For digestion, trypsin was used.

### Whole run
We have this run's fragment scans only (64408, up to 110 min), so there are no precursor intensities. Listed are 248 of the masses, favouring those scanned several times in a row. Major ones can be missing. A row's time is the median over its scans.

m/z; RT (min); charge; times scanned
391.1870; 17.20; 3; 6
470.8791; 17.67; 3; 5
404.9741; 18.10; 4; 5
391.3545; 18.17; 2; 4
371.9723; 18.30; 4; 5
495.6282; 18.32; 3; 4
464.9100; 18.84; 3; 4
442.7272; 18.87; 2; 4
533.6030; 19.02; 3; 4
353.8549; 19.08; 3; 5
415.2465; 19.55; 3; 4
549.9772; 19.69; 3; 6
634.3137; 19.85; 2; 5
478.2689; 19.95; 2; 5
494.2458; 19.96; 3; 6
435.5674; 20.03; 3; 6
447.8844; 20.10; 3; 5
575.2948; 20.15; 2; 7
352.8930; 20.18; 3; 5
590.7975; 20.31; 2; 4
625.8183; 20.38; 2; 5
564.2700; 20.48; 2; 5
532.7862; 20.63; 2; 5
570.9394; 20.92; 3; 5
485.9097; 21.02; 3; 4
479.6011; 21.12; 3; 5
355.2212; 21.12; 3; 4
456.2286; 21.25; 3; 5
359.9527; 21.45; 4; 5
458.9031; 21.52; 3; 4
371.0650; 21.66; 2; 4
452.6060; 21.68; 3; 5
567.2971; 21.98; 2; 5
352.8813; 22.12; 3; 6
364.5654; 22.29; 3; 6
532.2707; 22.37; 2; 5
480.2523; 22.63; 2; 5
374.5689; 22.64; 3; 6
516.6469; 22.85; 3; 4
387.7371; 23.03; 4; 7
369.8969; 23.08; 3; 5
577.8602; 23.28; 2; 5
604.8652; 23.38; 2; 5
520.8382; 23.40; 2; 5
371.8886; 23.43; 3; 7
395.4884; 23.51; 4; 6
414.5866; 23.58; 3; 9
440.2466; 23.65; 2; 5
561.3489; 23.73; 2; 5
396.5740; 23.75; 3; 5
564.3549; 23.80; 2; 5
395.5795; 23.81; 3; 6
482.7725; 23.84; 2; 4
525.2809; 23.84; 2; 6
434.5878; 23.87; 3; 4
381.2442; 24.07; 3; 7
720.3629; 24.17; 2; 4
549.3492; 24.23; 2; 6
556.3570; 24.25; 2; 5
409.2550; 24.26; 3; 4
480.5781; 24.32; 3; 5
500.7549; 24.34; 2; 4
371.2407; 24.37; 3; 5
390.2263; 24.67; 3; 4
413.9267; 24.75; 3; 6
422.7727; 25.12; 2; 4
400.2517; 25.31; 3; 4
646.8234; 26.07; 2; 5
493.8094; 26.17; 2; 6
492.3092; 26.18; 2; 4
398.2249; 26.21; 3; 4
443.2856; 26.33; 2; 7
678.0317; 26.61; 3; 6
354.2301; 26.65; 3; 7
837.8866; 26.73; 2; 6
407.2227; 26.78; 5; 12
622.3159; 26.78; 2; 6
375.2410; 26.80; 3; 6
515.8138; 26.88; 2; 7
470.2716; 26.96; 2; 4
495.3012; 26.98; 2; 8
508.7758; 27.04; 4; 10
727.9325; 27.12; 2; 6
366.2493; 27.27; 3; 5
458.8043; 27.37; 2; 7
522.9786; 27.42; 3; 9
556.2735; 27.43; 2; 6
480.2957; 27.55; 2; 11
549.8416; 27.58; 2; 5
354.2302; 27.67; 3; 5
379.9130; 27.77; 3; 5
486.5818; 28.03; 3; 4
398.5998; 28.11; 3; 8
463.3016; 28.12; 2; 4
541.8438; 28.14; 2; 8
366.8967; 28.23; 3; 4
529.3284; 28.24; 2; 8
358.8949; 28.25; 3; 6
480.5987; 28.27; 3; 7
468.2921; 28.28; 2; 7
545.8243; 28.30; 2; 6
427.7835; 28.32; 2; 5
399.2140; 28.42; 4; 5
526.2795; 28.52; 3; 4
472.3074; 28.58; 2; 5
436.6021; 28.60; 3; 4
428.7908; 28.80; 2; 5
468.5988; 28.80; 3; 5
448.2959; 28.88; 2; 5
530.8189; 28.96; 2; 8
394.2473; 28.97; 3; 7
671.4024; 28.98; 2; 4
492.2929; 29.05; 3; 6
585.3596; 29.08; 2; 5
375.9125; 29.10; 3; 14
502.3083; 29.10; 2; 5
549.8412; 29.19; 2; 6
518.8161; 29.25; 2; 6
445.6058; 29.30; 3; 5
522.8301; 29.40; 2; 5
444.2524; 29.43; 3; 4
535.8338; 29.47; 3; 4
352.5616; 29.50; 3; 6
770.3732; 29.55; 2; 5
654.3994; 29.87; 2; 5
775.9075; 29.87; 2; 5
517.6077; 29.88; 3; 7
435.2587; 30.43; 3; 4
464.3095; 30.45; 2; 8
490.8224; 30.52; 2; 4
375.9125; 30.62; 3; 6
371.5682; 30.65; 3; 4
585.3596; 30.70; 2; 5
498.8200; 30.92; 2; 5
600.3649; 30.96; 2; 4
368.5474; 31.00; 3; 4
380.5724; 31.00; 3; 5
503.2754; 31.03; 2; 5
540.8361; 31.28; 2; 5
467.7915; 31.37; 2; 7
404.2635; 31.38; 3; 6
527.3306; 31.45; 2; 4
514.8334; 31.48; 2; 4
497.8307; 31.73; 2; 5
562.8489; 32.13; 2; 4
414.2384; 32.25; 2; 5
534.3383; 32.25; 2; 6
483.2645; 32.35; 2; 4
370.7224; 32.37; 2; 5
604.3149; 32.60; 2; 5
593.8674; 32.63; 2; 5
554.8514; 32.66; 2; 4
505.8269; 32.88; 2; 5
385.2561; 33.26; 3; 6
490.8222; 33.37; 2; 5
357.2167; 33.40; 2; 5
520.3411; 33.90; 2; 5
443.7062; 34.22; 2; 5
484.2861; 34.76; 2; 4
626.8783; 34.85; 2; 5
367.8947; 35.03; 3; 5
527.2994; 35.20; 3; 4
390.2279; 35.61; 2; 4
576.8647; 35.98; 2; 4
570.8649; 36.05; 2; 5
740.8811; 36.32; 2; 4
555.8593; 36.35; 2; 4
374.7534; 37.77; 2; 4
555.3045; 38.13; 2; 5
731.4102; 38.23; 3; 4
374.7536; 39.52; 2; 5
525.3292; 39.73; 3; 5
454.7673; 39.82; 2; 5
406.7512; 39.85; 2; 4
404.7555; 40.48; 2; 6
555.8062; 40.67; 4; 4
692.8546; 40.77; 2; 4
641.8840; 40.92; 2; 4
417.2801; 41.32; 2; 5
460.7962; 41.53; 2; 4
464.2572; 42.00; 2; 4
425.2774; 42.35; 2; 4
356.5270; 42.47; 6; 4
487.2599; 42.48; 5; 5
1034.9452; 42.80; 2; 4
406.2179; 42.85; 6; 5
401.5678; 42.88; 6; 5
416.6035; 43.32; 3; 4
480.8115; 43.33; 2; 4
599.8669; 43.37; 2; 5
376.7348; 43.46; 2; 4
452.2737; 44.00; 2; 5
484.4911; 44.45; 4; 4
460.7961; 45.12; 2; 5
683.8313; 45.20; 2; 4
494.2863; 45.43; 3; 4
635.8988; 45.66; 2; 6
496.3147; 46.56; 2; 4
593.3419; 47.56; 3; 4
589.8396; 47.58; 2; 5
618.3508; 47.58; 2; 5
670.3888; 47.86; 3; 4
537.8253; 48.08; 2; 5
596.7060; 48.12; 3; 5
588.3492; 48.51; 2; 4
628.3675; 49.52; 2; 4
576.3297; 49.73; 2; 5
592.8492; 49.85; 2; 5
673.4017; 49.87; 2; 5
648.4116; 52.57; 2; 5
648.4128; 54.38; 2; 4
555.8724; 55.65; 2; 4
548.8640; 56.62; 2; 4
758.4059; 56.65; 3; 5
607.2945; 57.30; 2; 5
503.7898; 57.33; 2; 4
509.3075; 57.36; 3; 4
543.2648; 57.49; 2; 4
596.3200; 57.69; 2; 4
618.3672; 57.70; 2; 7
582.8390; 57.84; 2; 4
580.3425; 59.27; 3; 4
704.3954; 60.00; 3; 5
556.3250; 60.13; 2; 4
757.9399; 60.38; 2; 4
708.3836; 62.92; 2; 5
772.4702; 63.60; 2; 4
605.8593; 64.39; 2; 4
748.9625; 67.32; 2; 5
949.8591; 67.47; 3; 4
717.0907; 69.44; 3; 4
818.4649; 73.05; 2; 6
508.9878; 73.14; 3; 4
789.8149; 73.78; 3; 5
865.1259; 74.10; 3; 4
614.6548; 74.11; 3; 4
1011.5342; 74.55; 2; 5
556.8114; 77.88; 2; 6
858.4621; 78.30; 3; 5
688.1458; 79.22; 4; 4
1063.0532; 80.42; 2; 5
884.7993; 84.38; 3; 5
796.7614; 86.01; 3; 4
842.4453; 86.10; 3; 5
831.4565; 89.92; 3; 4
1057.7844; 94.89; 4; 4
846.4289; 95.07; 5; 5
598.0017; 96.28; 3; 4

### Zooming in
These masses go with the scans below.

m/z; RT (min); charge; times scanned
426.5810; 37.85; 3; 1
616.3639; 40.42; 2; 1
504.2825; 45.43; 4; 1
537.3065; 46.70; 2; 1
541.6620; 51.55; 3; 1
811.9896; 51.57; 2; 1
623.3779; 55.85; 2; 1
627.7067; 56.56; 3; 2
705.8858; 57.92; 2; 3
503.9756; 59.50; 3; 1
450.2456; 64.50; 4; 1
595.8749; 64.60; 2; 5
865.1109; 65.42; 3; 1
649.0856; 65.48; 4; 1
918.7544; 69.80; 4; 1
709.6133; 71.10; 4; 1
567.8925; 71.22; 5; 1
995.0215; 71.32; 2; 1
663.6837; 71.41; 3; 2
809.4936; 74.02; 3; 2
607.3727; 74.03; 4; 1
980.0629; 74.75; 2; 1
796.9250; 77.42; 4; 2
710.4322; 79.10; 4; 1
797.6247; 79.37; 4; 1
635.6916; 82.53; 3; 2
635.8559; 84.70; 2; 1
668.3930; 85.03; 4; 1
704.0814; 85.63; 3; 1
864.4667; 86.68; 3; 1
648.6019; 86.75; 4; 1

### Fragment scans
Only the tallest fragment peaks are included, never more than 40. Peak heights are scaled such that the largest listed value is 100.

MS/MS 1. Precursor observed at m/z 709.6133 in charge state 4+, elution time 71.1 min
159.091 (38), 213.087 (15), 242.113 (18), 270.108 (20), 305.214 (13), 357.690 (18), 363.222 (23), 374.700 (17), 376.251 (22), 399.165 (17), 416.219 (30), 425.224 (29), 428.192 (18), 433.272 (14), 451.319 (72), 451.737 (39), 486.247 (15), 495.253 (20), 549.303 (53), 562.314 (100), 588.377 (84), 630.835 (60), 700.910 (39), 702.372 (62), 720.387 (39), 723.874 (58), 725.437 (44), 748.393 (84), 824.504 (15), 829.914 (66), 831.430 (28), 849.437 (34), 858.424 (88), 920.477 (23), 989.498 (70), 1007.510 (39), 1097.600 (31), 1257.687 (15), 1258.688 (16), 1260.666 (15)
Peak labels:
  451.32 y1 +K[+304.2071]
  588.38 y2 +H
  725.44 y3 +H
  363.22 y3 2+
  824.50 y4 +V
  1097.60 y7 +GTD
  549.30 y7 2+
  1260.67 y8 +Y
  630.84 y8 2+
  723.87 y9 2+ +W
  829.91 y11 2+ +PD
  858.42 y12 2+ +G
  376.25 b1 +[+304.2071]-A
  433.27 b2 +G
  562.31 b3 +E
  748.39 b4 +W
  849.44 b5 +T
  920.48 b6 +A
  1007.51 b7 +S
  831.43 b5-H2O
  989.50 b7-H2O
  213.09 PD internal
  270.11 GPD internal
  399.17 PDW internal
  159.09 immonium W
  305.21 intact tag
Rank 1: [+304.2071]-AGEWTASIGPDWYGTDVHHK[+304.2071]
Probability: 99%

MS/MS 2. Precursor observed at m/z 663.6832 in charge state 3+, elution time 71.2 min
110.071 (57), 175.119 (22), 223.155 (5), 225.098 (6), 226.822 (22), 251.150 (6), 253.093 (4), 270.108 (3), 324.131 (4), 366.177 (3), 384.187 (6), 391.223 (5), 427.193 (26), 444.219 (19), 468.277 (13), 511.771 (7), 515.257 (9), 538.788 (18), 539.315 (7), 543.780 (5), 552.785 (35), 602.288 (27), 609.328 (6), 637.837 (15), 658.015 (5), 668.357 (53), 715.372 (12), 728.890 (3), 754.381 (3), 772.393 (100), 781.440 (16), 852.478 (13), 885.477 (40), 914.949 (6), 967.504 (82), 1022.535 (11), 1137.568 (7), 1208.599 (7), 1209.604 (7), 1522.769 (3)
Peak labels:
  175.12 y1 +R
  444.22 y4 +PGD
  515.26 y5 +A
  602.29 y6 +S
  715.37 y7 +L
  772.39 y8 +G
  885.48 y9 +L
  1022.54 y10 +H
  511.77 y10 2+
  1137.57 y11 +D
  1208.60 y12 +A
  468.28 b1 +[+304.2071]-Y
  539.32 b2 +A
  668.36 b3 +E
  781.44 b4 +I
  852.48 b5 +A
  967.50 b6 +D
  552.79 b7 2+ +H
  609.33 b8 2+ +L
  637.84 b9 2+ +G
  427.19 y4-NH3
  754.38 y8-H2O
  543.78 b7-H2O 2+
  728.89 b11-H2O 2+
  223.16 HL-CO internal
  225.10 DH-CO internal
  251.15 HL internal
  253.09 DH internal
  270.11 PGD internal
  324.13 ADH internal
  366.18 DHL internal
  110.07 immonium H
  1209.60 y12 isotope
Rank 1: [+304.2071]-YAEIADHLGLSAPGDR
Probability: 99%

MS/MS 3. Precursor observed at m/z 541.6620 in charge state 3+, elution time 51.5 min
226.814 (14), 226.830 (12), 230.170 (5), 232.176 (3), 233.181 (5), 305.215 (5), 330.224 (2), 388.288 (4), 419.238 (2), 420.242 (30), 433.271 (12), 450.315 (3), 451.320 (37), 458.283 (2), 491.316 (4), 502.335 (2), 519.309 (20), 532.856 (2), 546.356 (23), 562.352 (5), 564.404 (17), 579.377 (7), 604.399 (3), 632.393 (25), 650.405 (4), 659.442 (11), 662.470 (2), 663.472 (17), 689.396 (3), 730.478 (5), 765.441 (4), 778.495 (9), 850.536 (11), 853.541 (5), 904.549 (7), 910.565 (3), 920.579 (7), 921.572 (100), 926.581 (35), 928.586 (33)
Peak labels:
  451.32 y1 +K[+304.2071]
  579.38 y2 +Q
  765.44 y4 +GE
  433.27 b1 +[+304.2071]-Q
  546.36 b2 +L
  659.44 b3 +I
  730.48 b4 +A
  562.35 y2-NH3
  305.22 intact tag
Rank 1: [+304.2071]-QLIAQGEQK[+304.2071]
Probability: 99%

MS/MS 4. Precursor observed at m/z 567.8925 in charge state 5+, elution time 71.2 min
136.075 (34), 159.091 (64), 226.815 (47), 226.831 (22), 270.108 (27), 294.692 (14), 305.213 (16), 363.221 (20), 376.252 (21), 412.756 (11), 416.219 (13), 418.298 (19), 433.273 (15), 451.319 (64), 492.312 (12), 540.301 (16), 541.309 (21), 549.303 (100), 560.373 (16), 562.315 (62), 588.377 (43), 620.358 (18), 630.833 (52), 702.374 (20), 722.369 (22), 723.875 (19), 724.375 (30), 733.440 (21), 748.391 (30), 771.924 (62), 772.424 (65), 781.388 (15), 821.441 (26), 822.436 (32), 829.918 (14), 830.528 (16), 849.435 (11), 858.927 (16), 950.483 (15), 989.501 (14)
The same neutral mass as scan 1, at another charge and at about the same time. The peaks in common include that scan's b5, y1, y2, y3 2+, y7 2+, y8 2+, y9 2+ and y11 2+.
Peak labels:
  451.32 y1 +K[+304.2071]
  588.38 y2 +H
  294.69 y2 2+
  363.22 y3 2+ +H
  412.76 y4 2+ +V
  549.30 y7 2+ +GTD
  630.83 y8 2+ +Y
  723.88 y9 2+ +W
  781.39 y10 2+ +D
  829.92 y11 2+ +P
  376.25 b1 +[+304.2071]-A
  433.27 b2 +G
  562.32 b3 +E
  748.39 b4 +W
  849.44 b5 +T
  540.30 y7-H2O 2+
  989.50 b7-H2O
  821.44 a5
  270.11 GPD internal
  136.08 immonium Y
  159.09 immonium W
  305.21 intact tag
  724.38 y9 2+ isotope
Rank 1: [+304.2071]-AGEWTASIGPDWYGTDVHHK[+304.2071]
Probability: 99%

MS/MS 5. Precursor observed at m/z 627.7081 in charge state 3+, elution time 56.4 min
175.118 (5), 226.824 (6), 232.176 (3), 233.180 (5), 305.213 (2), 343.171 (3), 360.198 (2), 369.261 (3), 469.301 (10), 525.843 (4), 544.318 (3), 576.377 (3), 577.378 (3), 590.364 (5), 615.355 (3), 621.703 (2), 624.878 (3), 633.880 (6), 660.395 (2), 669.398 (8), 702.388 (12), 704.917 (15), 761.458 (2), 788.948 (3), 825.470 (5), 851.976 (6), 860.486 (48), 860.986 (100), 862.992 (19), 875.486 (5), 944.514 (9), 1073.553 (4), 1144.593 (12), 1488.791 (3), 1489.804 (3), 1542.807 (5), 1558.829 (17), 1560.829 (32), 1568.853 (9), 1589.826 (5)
Peak labels:
  175.12 y1 +R
  360.20 y3 +NA
  544.32 y5 +AL
  615.36 y6 +A
  702.39 y7 +S
  944.51 y9 +LE
  1073.55 y10 +E
  1144.59 y11 +A
  369.26 b1 2+ +[+304.2071]-K[+304.2071]
  469.30 b3 2+ +AE
  525.84 b4 2+ +L
  590.36 b5 2+ +E
  633.88 b6 2+ +S
  669.40 b7 2+ +A
  704.92 b8 2+ +A
  761.46 b9 2+ +L
  343.17 y3-NH3
  624.88 b6-H2O 2+
  660.40 b7-H2O 2+
  621.70 prec-H2O 3+
  305.21 intact tag
Rank 1: [+304.2071]-K[+304.2071]AELESAALNAR
Probability: 99%

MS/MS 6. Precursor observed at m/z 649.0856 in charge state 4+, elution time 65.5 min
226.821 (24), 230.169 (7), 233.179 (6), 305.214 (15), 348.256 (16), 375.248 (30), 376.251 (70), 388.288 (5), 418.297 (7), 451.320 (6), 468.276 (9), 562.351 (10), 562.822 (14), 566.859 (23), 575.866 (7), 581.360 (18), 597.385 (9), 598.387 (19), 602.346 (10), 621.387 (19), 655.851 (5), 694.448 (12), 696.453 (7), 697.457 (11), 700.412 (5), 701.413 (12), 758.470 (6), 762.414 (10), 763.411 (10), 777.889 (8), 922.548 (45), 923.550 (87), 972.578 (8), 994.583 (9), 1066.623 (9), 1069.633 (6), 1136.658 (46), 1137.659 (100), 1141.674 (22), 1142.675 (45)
Peak labels:
  562.82 y7 2+
  655.85 y9 2+ +GE
  777.89 y11 2+ +DE
  468.28 b1 +[+304.2071]-Y
  581.36 b2 +L
  694.45 b3 +L
  305.21 intact tag
Rank 1: [+304.2071]-YLLC[+57.0215]NADEGEPGTFK[+304.2071]DR
Probability: 90%

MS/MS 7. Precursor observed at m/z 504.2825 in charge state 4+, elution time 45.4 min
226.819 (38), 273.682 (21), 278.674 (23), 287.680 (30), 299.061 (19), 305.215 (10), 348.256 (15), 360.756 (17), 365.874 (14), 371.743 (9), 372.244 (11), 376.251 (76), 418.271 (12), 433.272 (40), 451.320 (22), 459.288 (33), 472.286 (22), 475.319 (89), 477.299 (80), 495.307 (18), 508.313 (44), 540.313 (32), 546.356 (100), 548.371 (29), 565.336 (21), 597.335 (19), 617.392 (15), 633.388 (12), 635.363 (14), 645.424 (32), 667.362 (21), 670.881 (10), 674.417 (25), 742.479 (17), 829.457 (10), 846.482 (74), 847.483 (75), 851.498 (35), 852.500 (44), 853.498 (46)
Peak labels:
  360.76 y3 2+ +LK[+304.2071]R
  418.27 y4 2+ +D
  540.31 y6 2+ +PM[+15.9949]
  597.34 y7 2+ +N
  376.25 b1 +[+304.2071]-A
  475.32 b2 +V
  546.36 b3 +A
  617.39 b4 +A
  674.42 b5 +G
  508.31 y6-CH4SO 2+
  565.34 y7-CH4SO 2+
  348.26 a1
  305.22 intact tag
Rank 1: [+304.2071]-AVAAGM[+15.9949]NPM[+15.9949]DLK[+304.2071]R
Probability: 99%

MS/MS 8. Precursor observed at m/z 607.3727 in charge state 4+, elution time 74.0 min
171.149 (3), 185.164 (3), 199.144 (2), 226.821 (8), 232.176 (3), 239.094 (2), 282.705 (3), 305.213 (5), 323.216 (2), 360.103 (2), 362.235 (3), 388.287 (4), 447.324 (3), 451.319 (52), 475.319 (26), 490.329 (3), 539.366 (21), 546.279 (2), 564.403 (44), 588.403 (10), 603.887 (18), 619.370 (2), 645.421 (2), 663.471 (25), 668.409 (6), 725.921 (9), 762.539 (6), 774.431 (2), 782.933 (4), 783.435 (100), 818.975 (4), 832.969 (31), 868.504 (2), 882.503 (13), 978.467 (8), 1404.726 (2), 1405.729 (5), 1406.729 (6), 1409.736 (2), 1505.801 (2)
Peak labels:
  451.32 y1 +K[+304.2071]
  564.40 y2 +I
  282.71 y2 2+
  663.47 y3 +V
  762.54 y4 +V
  362.24 b1 +[+304.2071]-G
  475.32 b2 +L
  588.40 b3 +I
  645.42 b4 +G
  539.37 b5 2+ +K[+304.2071]
  603.89 b6 2+ +E
  668.41 b7 2+ +E
  725.92 b8 2+ +D
  783.44 b9 2+ +D
  832.97 b10 2+ +V
  882.50 b11 2+ +V
  774.43 b9-H2O 2+
  447.32 a2
  171.15 VV-CO internal
  199.14 VV internal
  360.10 EDD internal
  490.33 GK[+304.2071] internal
  619.37 GK[+304.2071]E internal
  305.21 intact tag
Rank 1: [+304.2071]-GLIGK[+304.2071]EEDDVVVIK[+304.2071]
Probability: 99%

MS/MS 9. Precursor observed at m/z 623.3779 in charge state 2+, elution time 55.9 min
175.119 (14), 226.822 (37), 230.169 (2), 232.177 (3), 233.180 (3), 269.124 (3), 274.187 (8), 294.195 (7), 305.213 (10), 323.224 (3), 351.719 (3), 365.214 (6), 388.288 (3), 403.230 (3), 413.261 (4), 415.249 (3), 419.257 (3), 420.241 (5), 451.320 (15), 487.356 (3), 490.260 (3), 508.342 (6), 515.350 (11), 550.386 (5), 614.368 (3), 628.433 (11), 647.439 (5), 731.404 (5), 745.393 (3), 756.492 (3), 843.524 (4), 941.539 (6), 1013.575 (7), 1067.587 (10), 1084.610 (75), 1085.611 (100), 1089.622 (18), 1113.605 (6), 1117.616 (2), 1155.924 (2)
Peak labels:
  175.12 y1 +R
  403.23 y3 +VE
  490.26 y4 +S
  731.40 y6 +IQ
  515.35 b2 +[+304.2071]-PI
  628.43 b3 +I
  756.49 b4 +Q
  843.52 b5 +S
  487.36 a2
  614.37 prec-H2O 2+
  305.21 intact tag
Rank 1: [+304.2071]-PIIQSVER
Probability: 90%

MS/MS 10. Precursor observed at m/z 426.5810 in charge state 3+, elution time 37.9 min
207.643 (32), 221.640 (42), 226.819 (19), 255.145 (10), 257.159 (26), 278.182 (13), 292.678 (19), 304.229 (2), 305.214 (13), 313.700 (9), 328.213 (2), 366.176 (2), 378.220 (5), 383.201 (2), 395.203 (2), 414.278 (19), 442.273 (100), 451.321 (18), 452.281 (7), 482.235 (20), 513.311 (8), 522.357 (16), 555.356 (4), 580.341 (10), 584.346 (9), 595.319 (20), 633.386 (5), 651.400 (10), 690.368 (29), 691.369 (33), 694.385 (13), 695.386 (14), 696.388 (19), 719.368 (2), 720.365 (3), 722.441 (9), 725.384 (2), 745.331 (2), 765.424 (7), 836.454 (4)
Peak labels:
  395.20 y3 +GYR
  482.24 y4 +S
  595.32 y5 +I
  694.39 y6 +V
  765.42 y7 +A
  836.45 y8 +A
  442.27 b1 +[+304.2071]-H
  221.64 b1 2+
  513.31 b2 +A
  257.16 b2 2+
  584.35 b3 +A
  292.68 b3 2+
  414.28 a1
  305.21 intact tag
Rank 1: [+304.2071]-HAAVISGYR
Probability: 99%

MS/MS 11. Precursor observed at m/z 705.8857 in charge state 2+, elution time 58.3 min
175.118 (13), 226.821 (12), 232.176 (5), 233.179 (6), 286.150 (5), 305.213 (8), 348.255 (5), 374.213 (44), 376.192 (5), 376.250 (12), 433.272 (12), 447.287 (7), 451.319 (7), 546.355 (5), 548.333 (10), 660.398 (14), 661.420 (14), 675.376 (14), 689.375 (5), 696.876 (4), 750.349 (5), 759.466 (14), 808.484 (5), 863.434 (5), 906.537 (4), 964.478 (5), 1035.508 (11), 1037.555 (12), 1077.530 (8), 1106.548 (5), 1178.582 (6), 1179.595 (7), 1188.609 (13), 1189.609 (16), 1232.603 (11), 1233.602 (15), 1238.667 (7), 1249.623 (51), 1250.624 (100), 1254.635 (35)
Peak labels:
  175.12 y1 +R
  374.21 y3 +AQ
  750.35 y6 +FND
  863.43 y7 +L
  964.48 y8 +T
  1035.51 y9 +A
  376.25 b1 +[+304.2071]-A
  447.29 b2 +A
  548.33 b3 +T
  661.42 b4 +L
  808.48 b5 +F
  1037.56 b7 +ND
  286.15 y2-NH3
  348.26 a1
  696.88 prec-H2O 2+
  305.21 intact tag
Rank 1: [+304.2071]-AATLFNDAQR
Probability: 99%

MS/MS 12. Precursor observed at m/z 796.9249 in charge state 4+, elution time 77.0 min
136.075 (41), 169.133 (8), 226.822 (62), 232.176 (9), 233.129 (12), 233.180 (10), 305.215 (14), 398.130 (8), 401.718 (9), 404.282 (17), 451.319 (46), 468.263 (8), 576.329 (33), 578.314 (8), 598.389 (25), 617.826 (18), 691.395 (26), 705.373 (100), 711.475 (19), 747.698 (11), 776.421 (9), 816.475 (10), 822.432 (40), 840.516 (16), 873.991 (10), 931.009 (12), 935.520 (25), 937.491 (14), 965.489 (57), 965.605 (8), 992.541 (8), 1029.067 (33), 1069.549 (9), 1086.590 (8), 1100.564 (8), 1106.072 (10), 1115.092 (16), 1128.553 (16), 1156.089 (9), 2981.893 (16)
Peak labels:
  451.32 y1 +K[+304.2071]
  598.39 y2 +F
  711.48 y3 +L
  840.52 y4 +E
  816.48 y8 2+
  873.99 y9 2+ +D
  931.01 y10 2+ +N
  1029.07 y12 2+ +PV
  404.28 b1 +[+304.2071]-V
  576.33 b3 +GD
  705.37 b4 +E
  965.49 b6 +PY
  1128.55 b7 +Y
  937.49 a6
  1100.56 a7
  776.42 NDNK[+304.2071] internal
  136.08 immonium Y
  305.22 intact tag
Rank 1: [+304.2071]-VGDEPYYPVNDNK[+304.2071]NMELFK[+304.2071]
Probability: 99%

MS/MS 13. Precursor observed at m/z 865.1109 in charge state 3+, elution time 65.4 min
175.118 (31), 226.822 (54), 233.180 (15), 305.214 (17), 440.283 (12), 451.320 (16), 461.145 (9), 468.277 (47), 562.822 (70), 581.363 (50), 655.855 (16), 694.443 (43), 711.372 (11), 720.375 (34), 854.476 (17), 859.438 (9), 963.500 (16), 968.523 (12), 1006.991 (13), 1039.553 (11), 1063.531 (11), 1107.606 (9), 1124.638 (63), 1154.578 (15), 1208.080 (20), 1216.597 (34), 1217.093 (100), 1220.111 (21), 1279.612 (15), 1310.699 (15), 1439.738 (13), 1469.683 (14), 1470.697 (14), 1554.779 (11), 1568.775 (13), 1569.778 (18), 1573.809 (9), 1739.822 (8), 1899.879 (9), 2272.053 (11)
Same neutral mass as scan 6, at another charge and at about the same time. Shared peaks include scan 6's b1, b2, b3, y7 2+ and y9 2+.
Peak labels:
  175.12 y1 +R
  1124.64 y7
  562.82 y7 2+
  1310.70 y9 +GE
  655.86 y9 2+
  1439.74 y10 +E
  720.38 y10 2+
  1554.78 y11 +D
  1899.88 y14 +C[+57.0215]NA
  1006.99 y15 2+ +L
  1063.53 y16 2+ +L
  468.28 b1 +[+304.2071]-Y
  581.36 b2 +L
  694.44 b3 +L
  854.48 b4 +C[+57.0215]
  968.52 b5 +N
  1039.55 b6 +A
  1154.58 b7 +D
  1469.68 b10 +EGE
  1107.61 y7-NH3
  711.37 y10-H2O 2+
  440.28 a1
  859.44 prec-NH3 3+
  461.15 C[+57.0215]NAD internal
  305.21 intact tag
  1470.70 b10 isotope
Rank 1: [+304.2071]-YLLC[+57.0215]NADEGEPGTFK[+304.2071]DR
Probability: 99%

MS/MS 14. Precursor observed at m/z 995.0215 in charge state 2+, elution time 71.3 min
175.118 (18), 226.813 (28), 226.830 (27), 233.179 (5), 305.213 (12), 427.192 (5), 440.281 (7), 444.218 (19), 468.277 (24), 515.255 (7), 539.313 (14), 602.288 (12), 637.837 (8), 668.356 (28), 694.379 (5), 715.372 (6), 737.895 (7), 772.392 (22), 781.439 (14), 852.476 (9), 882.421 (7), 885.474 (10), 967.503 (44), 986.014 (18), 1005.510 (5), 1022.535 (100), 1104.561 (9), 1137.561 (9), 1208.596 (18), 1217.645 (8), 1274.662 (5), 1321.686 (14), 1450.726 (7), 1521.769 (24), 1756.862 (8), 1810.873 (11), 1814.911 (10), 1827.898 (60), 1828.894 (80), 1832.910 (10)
The same neutral mass as scan 2, at another charge and at about the same time. The peaks in common include that scan's y5, y6, y7, y8, y9, y10, y11 and y12.
Peak labels:
  175.12 y1 +R
  444.22 y4 +PGD
  515.26 y5 +A
  602.29 y6 +S
  715.37 y7 +L
  772.39 y8 +G
  885.47 y9 +L
  1022.54 y10 +H
  1137.56 y11 +D
  1208.60 y12 +A
  1321.69 y13 +I
  1450.73 y14 +E
  1521.77 y15 +A
  468.28 b1 +[+304.2071]-Y
  539.31 b2 +A
  668.36 b3 +E
  781.44 b4 +I
  852.48 b5 +A
  967.50 b6 +D
  1104.56 b7 +H
  1217.65 b8 +L
  1274.66 b9 +G
  637.84 b9 2+
  694.38 b10 2+ +L
  737.90 b11 2+ +S
  1814.91 b15
  427.19 y4-NH3
  1005.51 y10-NH3
  440.28 a1
  986.01 prec-H2O 2+
  305.21 intact tag
Rank 1: [+304.2071]-YAEIADHLGLSAPGDR
Probability: 99%

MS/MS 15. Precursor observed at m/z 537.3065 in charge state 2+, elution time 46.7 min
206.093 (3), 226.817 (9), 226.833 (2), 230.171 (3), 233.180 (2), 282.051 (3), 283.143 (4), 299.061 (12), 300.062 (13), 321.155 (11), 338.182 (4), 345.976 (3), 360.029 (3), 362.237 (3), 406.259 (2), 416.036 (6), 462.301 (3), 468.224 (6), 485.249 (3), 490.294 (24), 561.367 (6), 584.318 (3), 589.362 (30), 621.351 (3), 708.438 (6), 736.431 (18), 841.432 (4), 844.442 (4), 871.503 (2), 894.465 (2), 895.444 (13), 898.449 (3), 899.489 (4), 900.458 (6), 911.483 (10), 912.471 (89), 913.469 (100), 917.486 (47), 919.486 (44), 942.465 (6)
Peak labels: nothing assigned
Rank 1: unknown

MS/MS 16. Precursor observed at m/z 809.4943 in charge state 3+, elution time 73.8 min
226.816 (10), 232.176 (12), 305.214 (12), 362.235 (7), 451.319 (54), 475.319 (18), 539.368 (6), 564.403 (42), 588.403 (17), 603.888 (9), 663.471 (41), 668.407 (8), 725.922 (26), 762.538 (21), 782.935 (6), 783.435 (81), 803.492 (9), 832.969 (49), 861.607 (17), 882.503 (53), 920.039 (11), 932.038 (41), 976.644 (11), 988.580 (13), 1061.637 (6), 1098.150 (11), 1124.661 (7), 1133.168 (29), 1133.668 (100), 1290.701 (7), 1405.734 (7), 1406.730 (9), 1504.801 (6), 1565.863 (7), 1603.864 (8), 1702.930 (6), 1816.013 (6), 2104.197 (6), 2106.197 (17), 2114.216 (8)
The same neutral mass as scan 8, in a different charge state and at about the same time. Recurring here: scan 8's b8 2+, b9 2+, b10 2+, b11 2+, y1, y2, y3 and y4.
Peak labels:
  451.32 y1 +K[+304.2071]
  564.40 y2 +I
  663.47 y3 +V
  762.54 y4 +V
  861.61 y5 +V
  920.04 y11 2+
  362.24 b1 +[+304.2071]-G
  475.32 b2 +L
  588.40 b3 +I
  539.37 b5 2+ +GK[+304.2071]
  603.89 b6 2+ +E
  668.41 b7 2+ +E
  725.92 b8 2+ +D
  1565.86 b9 +D
  783.44 b9 2+
  832.97 b10 2+ +V
  882.50 b11 2+ +V
  932.04 b12 2+ +V
  988.58 b13 2+ +I
  803.49 prec-H2O 3+
  305.21 intact tag
Rank 1: [+304.2071]-GLIGK[+304.2071]EEDDVVVIK[+304.2071]
Probability: 99%

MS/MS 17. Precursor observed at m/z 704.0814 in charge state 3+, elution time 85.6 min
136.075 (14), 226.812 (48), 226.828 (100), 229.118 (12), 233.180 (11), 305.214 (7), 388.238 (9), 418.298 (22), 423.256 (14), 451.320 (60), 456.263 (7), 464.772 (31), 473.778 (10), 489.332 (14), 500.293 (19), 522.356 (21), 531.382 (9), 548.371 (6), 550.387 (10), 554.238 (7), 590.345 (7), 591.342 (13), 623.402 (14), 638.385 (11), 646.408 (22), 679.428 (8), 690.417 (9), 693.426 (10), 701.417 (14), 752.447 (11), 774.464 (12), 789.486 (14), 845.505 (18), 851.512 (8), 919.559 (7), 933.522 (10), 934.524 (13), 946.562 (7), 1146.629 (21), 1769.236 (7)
Peak labels:
  451.32 y1 +K[+304.2071]
  522.36 y2 +A
  623.40 y3 +T
  752.45 y4 +E
  851.51 y5 +V
  418.30 b1 +[+304.2071]-L
  531.38 b2 +I
  646.41 b3 +D
  774.46 b4 +Q
  845.51 b5 +A
  1146.63 b8 +TAE
  305.21 intact tag
Rank 1: [+304.2071]-LIDQATAEIVETAK[+304.2071]
Probability: 99%

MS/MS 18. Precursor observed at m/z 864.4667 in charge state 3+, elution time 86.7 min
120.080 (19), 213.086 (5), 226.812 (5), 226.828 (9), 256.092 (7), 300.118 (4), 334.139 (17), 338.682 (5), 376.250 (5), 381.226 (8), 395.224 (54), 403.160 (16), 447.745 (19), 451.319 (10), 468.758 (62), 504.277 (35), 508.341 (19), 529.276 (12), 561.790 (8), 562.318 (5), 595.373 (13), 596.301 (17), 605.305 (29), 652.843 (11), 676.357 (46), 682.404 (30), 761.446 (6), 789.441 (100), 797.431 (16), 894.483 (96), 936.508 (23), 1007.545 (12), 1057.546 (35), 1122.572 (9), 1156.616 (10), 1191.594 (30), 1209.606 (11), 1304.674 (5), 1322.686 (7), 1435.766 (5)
Peak labels:
  451.32 y1 +K[+304.2071]
  508.34 y2 +G
  595.37 y3 +S
  682.40 y4 +S
  797.43 y5 +D
  894.48 y6 +P
  447.75 y6 2+
  1057.55 y7 +Y
  529.28 y7 2+
  1156.62 y8 +V
  376.25 b1 +[+304.2071]-A
  562.32 b3 +GE
  676.36 b4 +N
  789.44 b5 +I
  936.51 b6 +F
  1007.55 b7 +A
  1122.57 b8 +D
  1209.61 b9 +S
  1322.69 b10 +L
  1435.77 b11 +L
  1191.59 b9-H2O
  1304.67 b10-H2O
  761.45 a5
  213.09 PD internal
  300.12 PDS internal
  334.14 FAD internal
  120.08 immonium F
Rank 1: [+304.2071]-AGENIFADSLLVYPDSSGK[+304.2071]
Probability: 99%

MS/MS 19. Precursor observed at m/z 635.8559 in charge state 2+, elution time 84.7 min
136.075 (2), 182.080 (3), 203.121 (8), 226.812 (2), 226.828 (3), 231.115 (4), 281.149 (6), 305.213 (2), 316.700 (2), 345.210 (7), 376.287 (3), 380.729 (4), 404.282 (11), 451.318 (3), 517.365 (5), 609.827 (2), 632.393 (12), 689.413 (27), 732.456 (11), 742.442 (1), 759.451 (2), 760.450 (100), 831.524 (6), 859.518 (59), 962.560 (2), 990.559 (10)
Peak labels:
  182.08 y1 +Y
  281.15 y2 +V
  404.28 b1 +[+304.2071]-V
  517.37 b2 +L
  632.39 b3 +D
  689.41 b4 +G
  760.45 b5 +A
  859.52 b6 +V
  990.56 b7 +M
  742.44 b5-H2O
  376.29 a1
  732.46 a5
  831.52 a6
  962.56 a7
  203.12 VM-CO internal
  231.12 VM internal
  136.08 immonium Y
  305.21 intact tag
Rank 1: [+304.2071]-VLDGAVMVY
Probability: 99%

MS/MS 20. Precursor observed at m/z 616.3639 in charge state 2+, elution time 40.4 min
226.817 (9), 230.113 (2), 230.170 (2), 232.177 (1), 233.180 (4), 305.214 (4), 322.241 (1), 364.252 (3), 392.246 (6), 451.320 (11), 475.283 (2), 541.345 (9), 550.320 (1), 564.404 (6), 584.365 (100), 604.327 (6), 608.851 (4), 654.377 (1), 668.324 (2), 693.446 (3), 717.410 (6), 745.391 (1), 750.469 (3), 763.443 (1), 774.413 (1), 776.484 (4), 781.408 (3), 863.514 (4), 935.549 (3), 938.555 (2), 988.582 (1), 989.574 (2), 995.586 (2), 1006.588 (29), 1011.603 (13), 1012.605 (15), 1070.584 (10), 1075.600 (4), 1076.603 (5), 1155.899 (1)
Peak labels:
  451.32 y1 +K[+304.2071]
  564.40 y2 +L
  693.45 y3 +E
  668.32 b6
  781.41 b7 +L
  305.21 intact tag
Rank 1: [+42.0106]-SNVPVELK[+304.2071]
Probability: 40%

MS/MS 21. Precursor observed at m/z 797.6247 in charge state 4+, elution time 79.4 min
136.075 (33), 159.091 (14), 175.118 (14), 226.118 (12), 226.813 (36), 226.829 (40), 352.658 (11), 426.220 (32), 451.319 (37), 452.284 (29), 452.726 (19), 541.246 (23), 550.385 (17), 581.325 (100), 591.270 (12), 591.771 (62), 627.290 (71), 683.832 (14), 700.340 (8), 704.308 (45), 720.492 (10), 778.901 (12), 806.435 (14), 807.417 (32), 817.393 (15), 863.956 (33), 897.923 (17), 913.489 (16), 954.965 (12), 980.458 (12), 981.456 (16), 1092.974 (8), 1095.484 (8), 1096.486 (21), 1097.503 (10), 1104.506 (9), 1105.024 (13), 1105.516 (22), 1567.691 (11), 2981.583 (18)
Peak labels:
  175.12 y1 +R
  426.22 y3 +NH
  541.25 y4 +D
  704.31 y5 +Y
  352.66 y5 2+
  817.39 y6 +L
  980.46 y7 +Y
  1095.48 y8 +D
  452.28 b1 +[+304.2071]-F
  581.33 b2 +E
  806.44 b4 +PQ
  136.08 immonium Y
  159.09 immonium W
Rank 1: [+304.2071]-FEPQAQNYTTHGDLWDYLYDNHR
Probability: 90%

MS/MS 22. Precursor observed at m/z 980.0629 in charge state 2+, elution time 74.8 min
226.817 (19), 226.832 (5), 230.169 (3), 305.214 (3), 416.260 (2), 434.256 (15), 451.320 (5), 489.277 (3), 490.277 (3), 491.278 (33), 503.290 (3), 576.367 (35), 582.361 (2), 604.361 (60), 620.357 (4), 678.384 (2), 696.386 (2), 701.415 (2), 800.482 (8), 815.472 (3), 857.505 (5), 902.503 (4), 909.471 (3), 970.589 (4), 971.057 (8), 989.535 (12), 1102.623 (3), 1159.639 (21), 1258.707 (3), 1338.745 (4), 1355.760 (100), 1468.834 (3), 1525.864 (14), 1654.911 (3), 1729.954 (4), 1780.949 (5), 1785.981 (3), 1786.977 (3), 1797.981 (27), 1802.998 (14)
Peak labels:
  416.26 y4
  503.29 y5 +S
  815.47 y9
  902.50 y10 +S
  989.54 y11 +S
  1102.62 y12 +I
  1159.64 y13 +G
  1258.71 y14 +V
  1355.76 y15 +P
  678.38 y15 2+
  1468.83 y16 +I
  1525.86 y17 +G
  434.26 b1 +[+304.2071]-E
  491.28 b2 +G
  604.36 b3 +I
  701.42 b4 +P
  800.48 b5 +V
  857.51 b6 +G
  970.59 b7 +I
  1338.75 y15-NH3
  576.37 a3
  971.06 prec-H2O 2+
  305.21 intact tag
Rank 1: [+304.2071]-EGIPVGISSGAAISAGLR
Probability: 99%

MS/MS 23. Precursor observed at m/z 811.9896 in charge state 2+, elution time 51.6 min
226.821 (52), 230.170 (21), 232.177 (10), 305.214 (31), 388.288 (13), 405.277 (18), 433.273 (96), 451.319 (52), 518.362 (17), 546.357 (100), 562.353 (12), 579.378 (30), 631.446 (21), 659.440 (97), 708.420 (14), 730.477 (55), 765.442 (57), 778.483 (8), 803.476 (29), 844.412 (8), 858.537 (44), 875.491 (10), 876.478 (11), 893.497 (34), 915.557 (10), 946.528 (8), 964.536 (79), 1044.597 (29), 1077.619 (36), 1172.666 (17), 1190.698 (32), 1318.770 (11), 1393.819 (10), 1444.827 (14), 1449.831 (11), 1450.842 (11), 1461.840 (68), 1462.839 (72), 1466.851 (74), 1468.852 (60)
Same neutral mass as scan 3, in a different charge state and at about the same time. Recurring here: that scan's b1, b2, b3, b4, y1, y2 and y4.
Peak labels:
  451.32 y1 +K[+304.2071]
  579.38 y2 +Q
  708.42 y3 +E
  765.44 y4 +G
  893.50 y5 +Q
  964.54 y6 +A
  1077.62 y7 +I
  1190.70 y8 +L
  433.27 b1 +[+304.2071]-Q
  546.36 b2 +L
  659.44 b3 +I
  730.48 b4 +A
  858.54 b5 +Q
  915.56 b6 +G
  1044.60 b7 +E
  1172.67 b8 +Q
  562.35 y2-NH3
  875.49 y5-H2O
  876.48 y5-NH3
  946.53 y6-H2O
  405.28 a1
  518.36 a2
  631.45 a3
  803.48 prec-NH3 2+
  305.21 intact tag
Rank 1: [+304.2071]-QLIAQGEQK[+304.2071]
Probability: 99%

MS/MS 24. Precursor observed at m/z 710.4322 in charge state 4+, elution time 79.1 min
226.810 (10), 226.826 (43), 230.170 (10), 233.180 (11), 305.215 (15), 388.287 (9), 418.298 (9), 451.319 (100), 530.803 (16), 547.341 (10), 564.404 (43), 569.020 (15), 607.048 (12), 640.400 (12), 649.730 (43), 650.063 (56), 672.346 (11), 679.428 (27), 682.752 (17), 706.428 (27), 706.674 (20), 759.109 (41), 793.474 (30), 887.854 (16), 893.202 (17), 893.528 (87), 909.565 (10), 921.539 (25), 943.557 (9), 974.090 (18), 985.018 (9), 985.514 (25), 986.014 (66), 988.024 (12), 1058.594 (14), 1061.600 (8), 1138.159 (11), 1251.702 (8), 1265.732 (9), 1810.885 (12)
Peak labels:
  451.32 y1 +K[+304.2071]
  564.40 y2 +L
  679.43 y3 +D
  793.47 y4 +N
  547.34 b2 +[+304.2071]-EI
  530.80 b6 2+
  569.02 b9 3+ +K[+304.2071]VI
  909.57 b10 2+ +L
  974.09 b11 2+ +E
  649.73 b11 3+
  682.75 b12 3+ +V
  1138.16 b14 2+ +ND
  759.11 b14 3+
  305.22 intact tag
  650.06 b11 3+ isotope
Rank 1: [+304.2071]-EIIREDK[+304.2071]VILEVNDLK[+304.2071]
Probability: 90%
Lower-ranked matches: [+304.2071]-EIVREDK[+304.2071]LILEVNDLK[+304.2071] (5%)

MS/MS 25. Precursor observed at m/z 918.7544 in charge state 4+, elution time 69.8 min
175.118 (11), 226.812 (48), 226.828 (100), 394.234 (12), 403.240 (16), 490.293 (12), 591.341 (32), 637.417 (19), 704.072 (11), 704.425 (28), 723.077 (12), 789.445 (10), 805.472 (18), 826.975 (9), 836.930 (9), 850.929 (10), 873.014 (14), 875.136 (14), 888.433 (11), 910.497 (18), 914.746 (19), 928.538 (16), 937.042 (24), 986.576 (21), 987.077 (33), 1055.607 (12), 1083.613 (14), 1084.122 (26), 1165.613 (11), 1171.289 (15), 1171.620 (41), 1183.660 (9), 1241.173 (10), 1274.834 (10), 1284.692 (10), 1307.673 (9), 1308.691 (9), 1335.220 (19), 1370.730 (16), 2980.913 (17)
Peak labels:
  175.12 y1 +R
  637.42 y9 2+
  873.01 y13 2+
  937.04 y14 2+ +Q
  986.58 y15 2+ +V
  1083.61 y17 2+ +GH
  490.29 b2 +[+304.2071]-GQ
  591.34 b3 +T
  704.43 b4 +L
  805.47 b5 +T
  1307.67 b10
  850.93 b14 2+
  928.54 y14-NH3 2+
  987.08 y15 2+ isotope
  1084.12 y17 2+ isotope
Rank 1: [+304.2071]-GQTLTQATSDAQGHVQLENDK[+304.2071]NAALLLAR
Probability: 90%

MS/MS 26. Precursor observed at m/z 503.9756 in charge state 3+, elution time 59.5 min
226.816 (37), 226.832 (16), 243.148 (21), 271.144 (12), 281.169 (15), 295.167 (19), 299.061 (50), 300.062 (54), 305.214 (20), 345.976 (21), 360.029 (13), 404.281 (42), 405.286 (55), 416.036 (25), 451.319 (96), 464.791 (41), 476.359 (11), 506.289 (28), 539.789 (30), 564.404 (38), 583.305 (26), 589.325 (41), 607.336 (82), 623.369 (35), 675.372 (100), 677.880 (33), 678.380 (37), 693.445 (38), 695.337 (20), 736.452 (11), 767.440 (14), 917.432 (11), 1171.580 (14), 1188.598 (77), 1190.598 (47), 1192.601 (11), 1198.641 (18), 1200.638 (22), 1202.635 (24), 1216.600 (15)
Peak labels:
  451.32 y1 +K[+304.2071]
  564.40 y2 +L
  693.45 y3 +E
  506.29 b2 +[+304.2071]-SN
  607.34 b3 +T
  589.33 b3-H2O
  305.21 intact tag
Rank 1: [+304.2071]-SNTPIELK[+304.2071]
Probability: 99%

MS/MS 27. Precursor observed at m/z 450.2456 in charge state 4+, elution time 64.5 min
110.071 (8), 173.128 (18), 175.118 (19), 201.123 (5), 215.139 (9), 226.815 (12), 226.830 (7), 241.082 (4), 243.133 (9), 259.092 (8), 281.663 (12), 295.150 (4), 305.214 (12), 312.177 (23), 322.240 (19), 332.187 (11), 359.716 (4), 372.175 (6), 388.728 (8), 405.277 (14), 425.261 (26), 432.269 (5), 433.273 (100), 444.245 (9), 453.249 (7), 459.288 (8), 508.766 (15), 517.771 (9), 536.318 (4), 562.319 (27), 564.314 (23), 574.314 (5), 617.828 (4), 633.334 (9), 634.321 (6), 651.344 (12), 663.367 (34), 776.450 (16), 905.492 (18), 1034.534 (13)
Peak labels:
  175.12 y1 +R
  312.18 y2 +H
  425.26 y3 +L
  562.32 y4 +H
  281.66 y4 2+
  663.37 y5 +T
  332.19 y5 2+
  776.45 y6 +L
  388.73 y6 2+
  905.49 y7 +E
  453.25 y7 2+
  1034.53 y8 +E
  517.77 y8 2+
  574.31 y9 2+ +L
  617.83 y10 2+ +S
  433.27 b1 +[+304.2071]-Q
  564.31 b2 +M
  651.34 b3 +S
  295.15 y2-NH3
  444.25 y7-H2O 2+
  508.77 y8-H2O 2+
  633.33 b3-H2O
  634.32 b3-NH3
  405.28 a1
  536.32 a2
  173.13 SL-CO internal
  201.12 SL internal
  215.14 LT internal
  241.08 EE-H2O internal
  243.13 LE internal
  259.09 EE internal
  372.18 LEE internal
  110.07 immonium H
  305.21 intact tag
Rank 1: [+304.2071]-QMSLEELTHLHR
Probability: 99%

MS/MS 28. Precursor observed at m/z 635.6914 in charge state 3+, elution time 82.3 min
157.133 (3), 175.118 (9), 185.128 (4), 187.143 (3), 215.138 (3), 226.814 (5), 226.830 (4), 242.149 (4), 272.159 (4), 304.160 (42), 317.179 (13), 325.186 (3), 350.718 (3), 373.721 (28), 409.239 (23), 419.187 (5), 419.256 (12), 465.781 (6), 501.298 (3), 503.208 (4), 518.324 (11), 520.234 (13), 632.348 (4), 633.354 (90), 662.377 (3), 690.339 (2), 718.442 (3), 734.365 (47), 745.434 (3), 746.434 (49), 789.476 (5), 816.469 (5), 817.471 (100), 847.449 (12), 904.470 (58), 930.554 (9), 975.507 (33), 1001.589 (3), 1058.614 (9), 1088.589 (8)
Peak labels:
  175.12 y1 +R
  304.16 y2 +E
  419.19 y3 +D
  520.23 y4 +T
  734.37 y6 +TI
  847.45 y7 +I
  904.47 y8 +G
  975.51 y9 +A
  1088.59 y10 +L
  419.26 b1 +[+304.2071]-N
  518.32 b2 +V
  633.35 b3 +D
  746.43 b4 +L
  817.47 b5 +A
  930.55 b6 +L
  1001.59 b7 +A
  1058.61 b8 +G
  503.21 y4-NH3
  501.30 b2-NH3
  718.44 a4
  789.48 a5
  157.13 LA-CO internal
  185.13 LA internal
  187.14 IT-CO internal
  215.14 IT internal
  242.15 LAG internal
  272.16 GIT internal
Rank 1: [+304.2071]-NVDLALAGITITDER
Probability: 99%

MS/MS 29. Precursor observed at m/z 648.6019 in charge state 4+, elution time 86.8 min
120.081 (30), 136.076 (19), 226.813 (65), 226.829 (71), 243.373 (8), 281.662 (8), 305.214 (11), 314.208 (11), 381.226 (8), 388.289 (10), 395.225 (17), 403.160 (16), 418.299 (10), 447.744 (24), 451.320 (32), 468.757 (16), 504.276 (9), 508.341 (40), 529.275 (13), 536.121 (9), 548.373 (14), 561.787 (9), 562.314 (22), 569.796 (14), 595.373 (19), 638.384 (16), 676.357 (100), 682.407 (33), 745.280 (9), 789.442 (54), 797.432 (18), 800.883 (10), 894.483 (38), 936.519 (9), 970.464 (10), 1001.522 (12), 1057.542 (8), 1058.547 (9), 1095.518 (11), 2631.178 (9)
The same neutral mass as scan 18, at another charge and at about the same time. Recurring here: scan 18's y2, y3, y4, y5, y6, y6 2+, y7 and y7 2+.
Peak labels:
  451.32 y1 +K[+304.2071]
  508.34 y2 +G
  595.37 y3 +S
  682.41 y4 +S
  797.43 y5 +D
  894.48 y6 +P
  447.74 y6 2+
  1057.54 y7 +Y
  529.28 y7 2+
  562.31 b3 +[+304.2071]-AGE
  676.36 b4 +N
  789.44 b5 +I
  936.52 b6 +F
  314.21 SLL internal
  120.08 immonium F
  136.08 immonium Y
  305.21 intact tag
  1058.55 y7 isotope
Rank 1: [+304.2071]-AGENIFADSLLVYPDSSGK[+304.2071]
Probability: 99%

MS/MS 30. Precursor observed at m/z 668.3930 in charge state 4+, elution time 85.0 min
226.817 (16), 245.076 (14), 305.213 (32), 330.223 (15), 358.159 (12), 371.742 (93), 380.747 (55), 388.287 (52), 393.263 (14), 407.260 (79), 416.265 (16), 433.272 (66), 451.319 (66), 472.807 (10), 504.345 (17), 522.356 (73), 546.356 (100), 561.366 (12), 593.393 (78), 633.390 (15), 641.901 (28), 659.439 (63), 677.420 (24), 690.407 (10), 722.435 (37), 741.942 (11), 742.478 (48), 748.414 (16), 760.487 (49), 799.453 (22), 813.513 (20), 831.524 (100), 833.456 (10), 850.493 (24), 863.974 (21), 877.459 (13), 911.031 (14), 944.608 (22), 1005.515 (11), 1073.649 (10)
Peak labels:
  451.32 y1 +K[+304.2071]
  522.36 y2 +A
  593.39 y3 +A
  722.44 y4 +E
  850.49 y5 +Q
  641.90 y6 2+ +K[+304.2071]
  677.42 y7 2+ +A
  741.94 y8 2+ +E
  799.45 y9 2+ +D
  863.97 y10 2+ +E
  433.27 b1 +[+304.2071]-Q
  546.36 b2 +L
  659.44 b3 +L
  760.49 b4 +T
  831.52 b5 +A
  944.61 b6 +L
  1073.65 b7 +E
  911.03 b11 2+
  504.35 y2-H2O
  633.39 y6-NH3 2+
  742.48 b4-H2O
  813.51 b5-H2O
  245.08 ED internal
  358.16 LED internal
  561.37 K[+304.2071]Q internal
  690.41 K[+304.2071]QE internal
  748.41 DEAK[+304.2071] internal
  305.21 intact tag
Rank 1: [+304.2071]-QLLTALEDEAK[+304.2071]QEAAK[+304.2071]
Probability: 99%

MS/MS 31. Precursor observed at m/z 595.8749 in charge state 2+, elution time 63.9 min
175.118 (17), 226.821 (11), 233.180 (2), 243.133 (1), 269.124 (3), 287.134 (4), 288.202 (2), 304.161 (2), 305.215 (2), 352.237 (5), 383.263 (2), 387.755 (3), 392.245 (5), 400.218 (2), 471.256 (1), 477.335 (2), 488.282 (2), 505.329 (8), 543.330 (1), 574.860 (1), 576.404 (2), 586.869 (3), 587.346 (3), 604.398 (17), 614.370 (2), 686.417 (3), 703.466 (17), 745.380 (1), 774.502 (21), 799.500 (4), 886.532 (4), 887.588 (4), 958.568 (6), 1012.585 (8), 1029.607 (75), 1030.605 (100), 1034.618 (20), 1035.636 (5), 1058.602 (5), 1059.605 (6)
Peak labels:
  175.12 y1 +R
  304.16 y2 +E
  488.28 y4 +AI
  587.35 y5 +V
  686.42 y6 +V
  799.50 y7 +I
  392.25 b1 +[+304.2071]-S
  505.33 b2 +I
  604.40 b3 +V
  703.47 b4 +V
  774.50 b5 +A
  887.59 b6 +I
  287.13 y2-NH3
  400.22 y3-NH3
  471.26 y4-NH3
  477.34 a2
  576.40 a3
  586.87 prec-H2O 2+
  383.26 IVVA internal
  305.22 intact tag
Rank 1: [+304.2071]-SIVVAIER
Probability: 99%

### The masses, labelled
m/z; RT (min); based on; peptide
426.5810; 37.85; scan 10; [+304.2071]-HAAVISGYR
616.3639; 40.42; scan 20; [+42.0106]-SNVPVELK[+304.2071] (only a guess)
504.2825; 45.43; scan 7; [+304.2071]-AVAAGM[+15.9949]NPM[+15.9949]DLK[+304.2071]R
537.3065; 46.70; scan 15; not assigned
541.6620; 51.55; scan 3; [+304.2071]-QLIAQGEQK[+304.2071]
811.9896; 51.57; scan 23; [+304.2071]-QLIAQGEQK[+304.2071]
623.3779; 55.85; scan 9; [+304.2071]-PIIQSVER
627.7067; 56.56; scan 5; [+304.2071]-K[+304.2071]AELESAALNAR
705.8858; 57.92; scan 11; [+304.2071]-AATLFNDAQR
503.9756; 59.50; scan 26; [+304.2071]-SNTPIELK[+304.2071]
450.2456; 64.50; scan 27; [+304.2071]-QMSLEELTHLHR
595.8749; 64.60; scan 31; [+304.2071]-SIVVAIER
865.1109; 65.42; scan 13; [+304.2071]-YLLC[+57.0215]NADEGEPGTFK[+304.2071]DR
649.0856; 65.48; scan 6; [+304.2071]-YLLC[+57.0215]NADEGEPGTFK[+304.2071]DR
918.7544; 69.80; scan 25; [+304.2071]-GQTLTQATSDAQGHVQLENDK[+304.2071]NAALLLAR
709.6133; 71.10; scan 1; [+304.2071]-AGEWTASIGPDWYGTDVHHK[+304.2071]
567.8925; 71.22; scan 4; [+304.2071]-AGEWTASIGPDWYGTDVHHK[+304.2071]
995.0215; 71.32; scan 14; [+304.2071]-YAEIADHLGLSAPGDR
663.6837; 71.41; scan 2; [+304.2071]-YAEIADHLGLSAPGDR
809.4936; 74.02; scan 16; [+304.2071]-GLIGK[+304.2071]EEDDVVVIK[+304.2071]
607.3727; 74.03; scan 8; [+304.2071]-GLIGK[+304.2071]EEDDVVVIK[+304.2071]
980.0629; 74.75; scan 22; [+304.2071]-EGIPVGISSGAAISAGLR
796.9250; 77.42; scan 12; [+304.2071]-VGDEPYYPVNDNK[+304.2071]NMELFK[+304.2071]
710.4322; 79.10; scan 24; [+304.2071]-EIIREDK[+304.2071]VILEVNDLK[+304.2071]
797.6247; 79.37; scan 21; [+304.2071]-FEPQAQNYTTHGDLWDYLYDNHR
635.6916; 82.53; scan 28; [+304.2071]-NVDLALAGITITDER
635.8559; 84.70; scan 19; [+304.2071]-VLDGAVMVY
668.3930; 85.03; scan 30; [+304.2071]-QLLTALEDEAK[+304.2071]QEAAK[+304.2071]
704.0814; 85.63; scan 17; [+304.2071]-LIDQATAEIVETAK[+304.2071]
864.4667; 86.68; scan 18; [+304.2071]-AGENIFADSLLVYPDSSGK[+304.2071]
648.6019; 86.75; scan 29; [+304.2071]-AGENIFADSLLVYPDSSGK[+304.2071]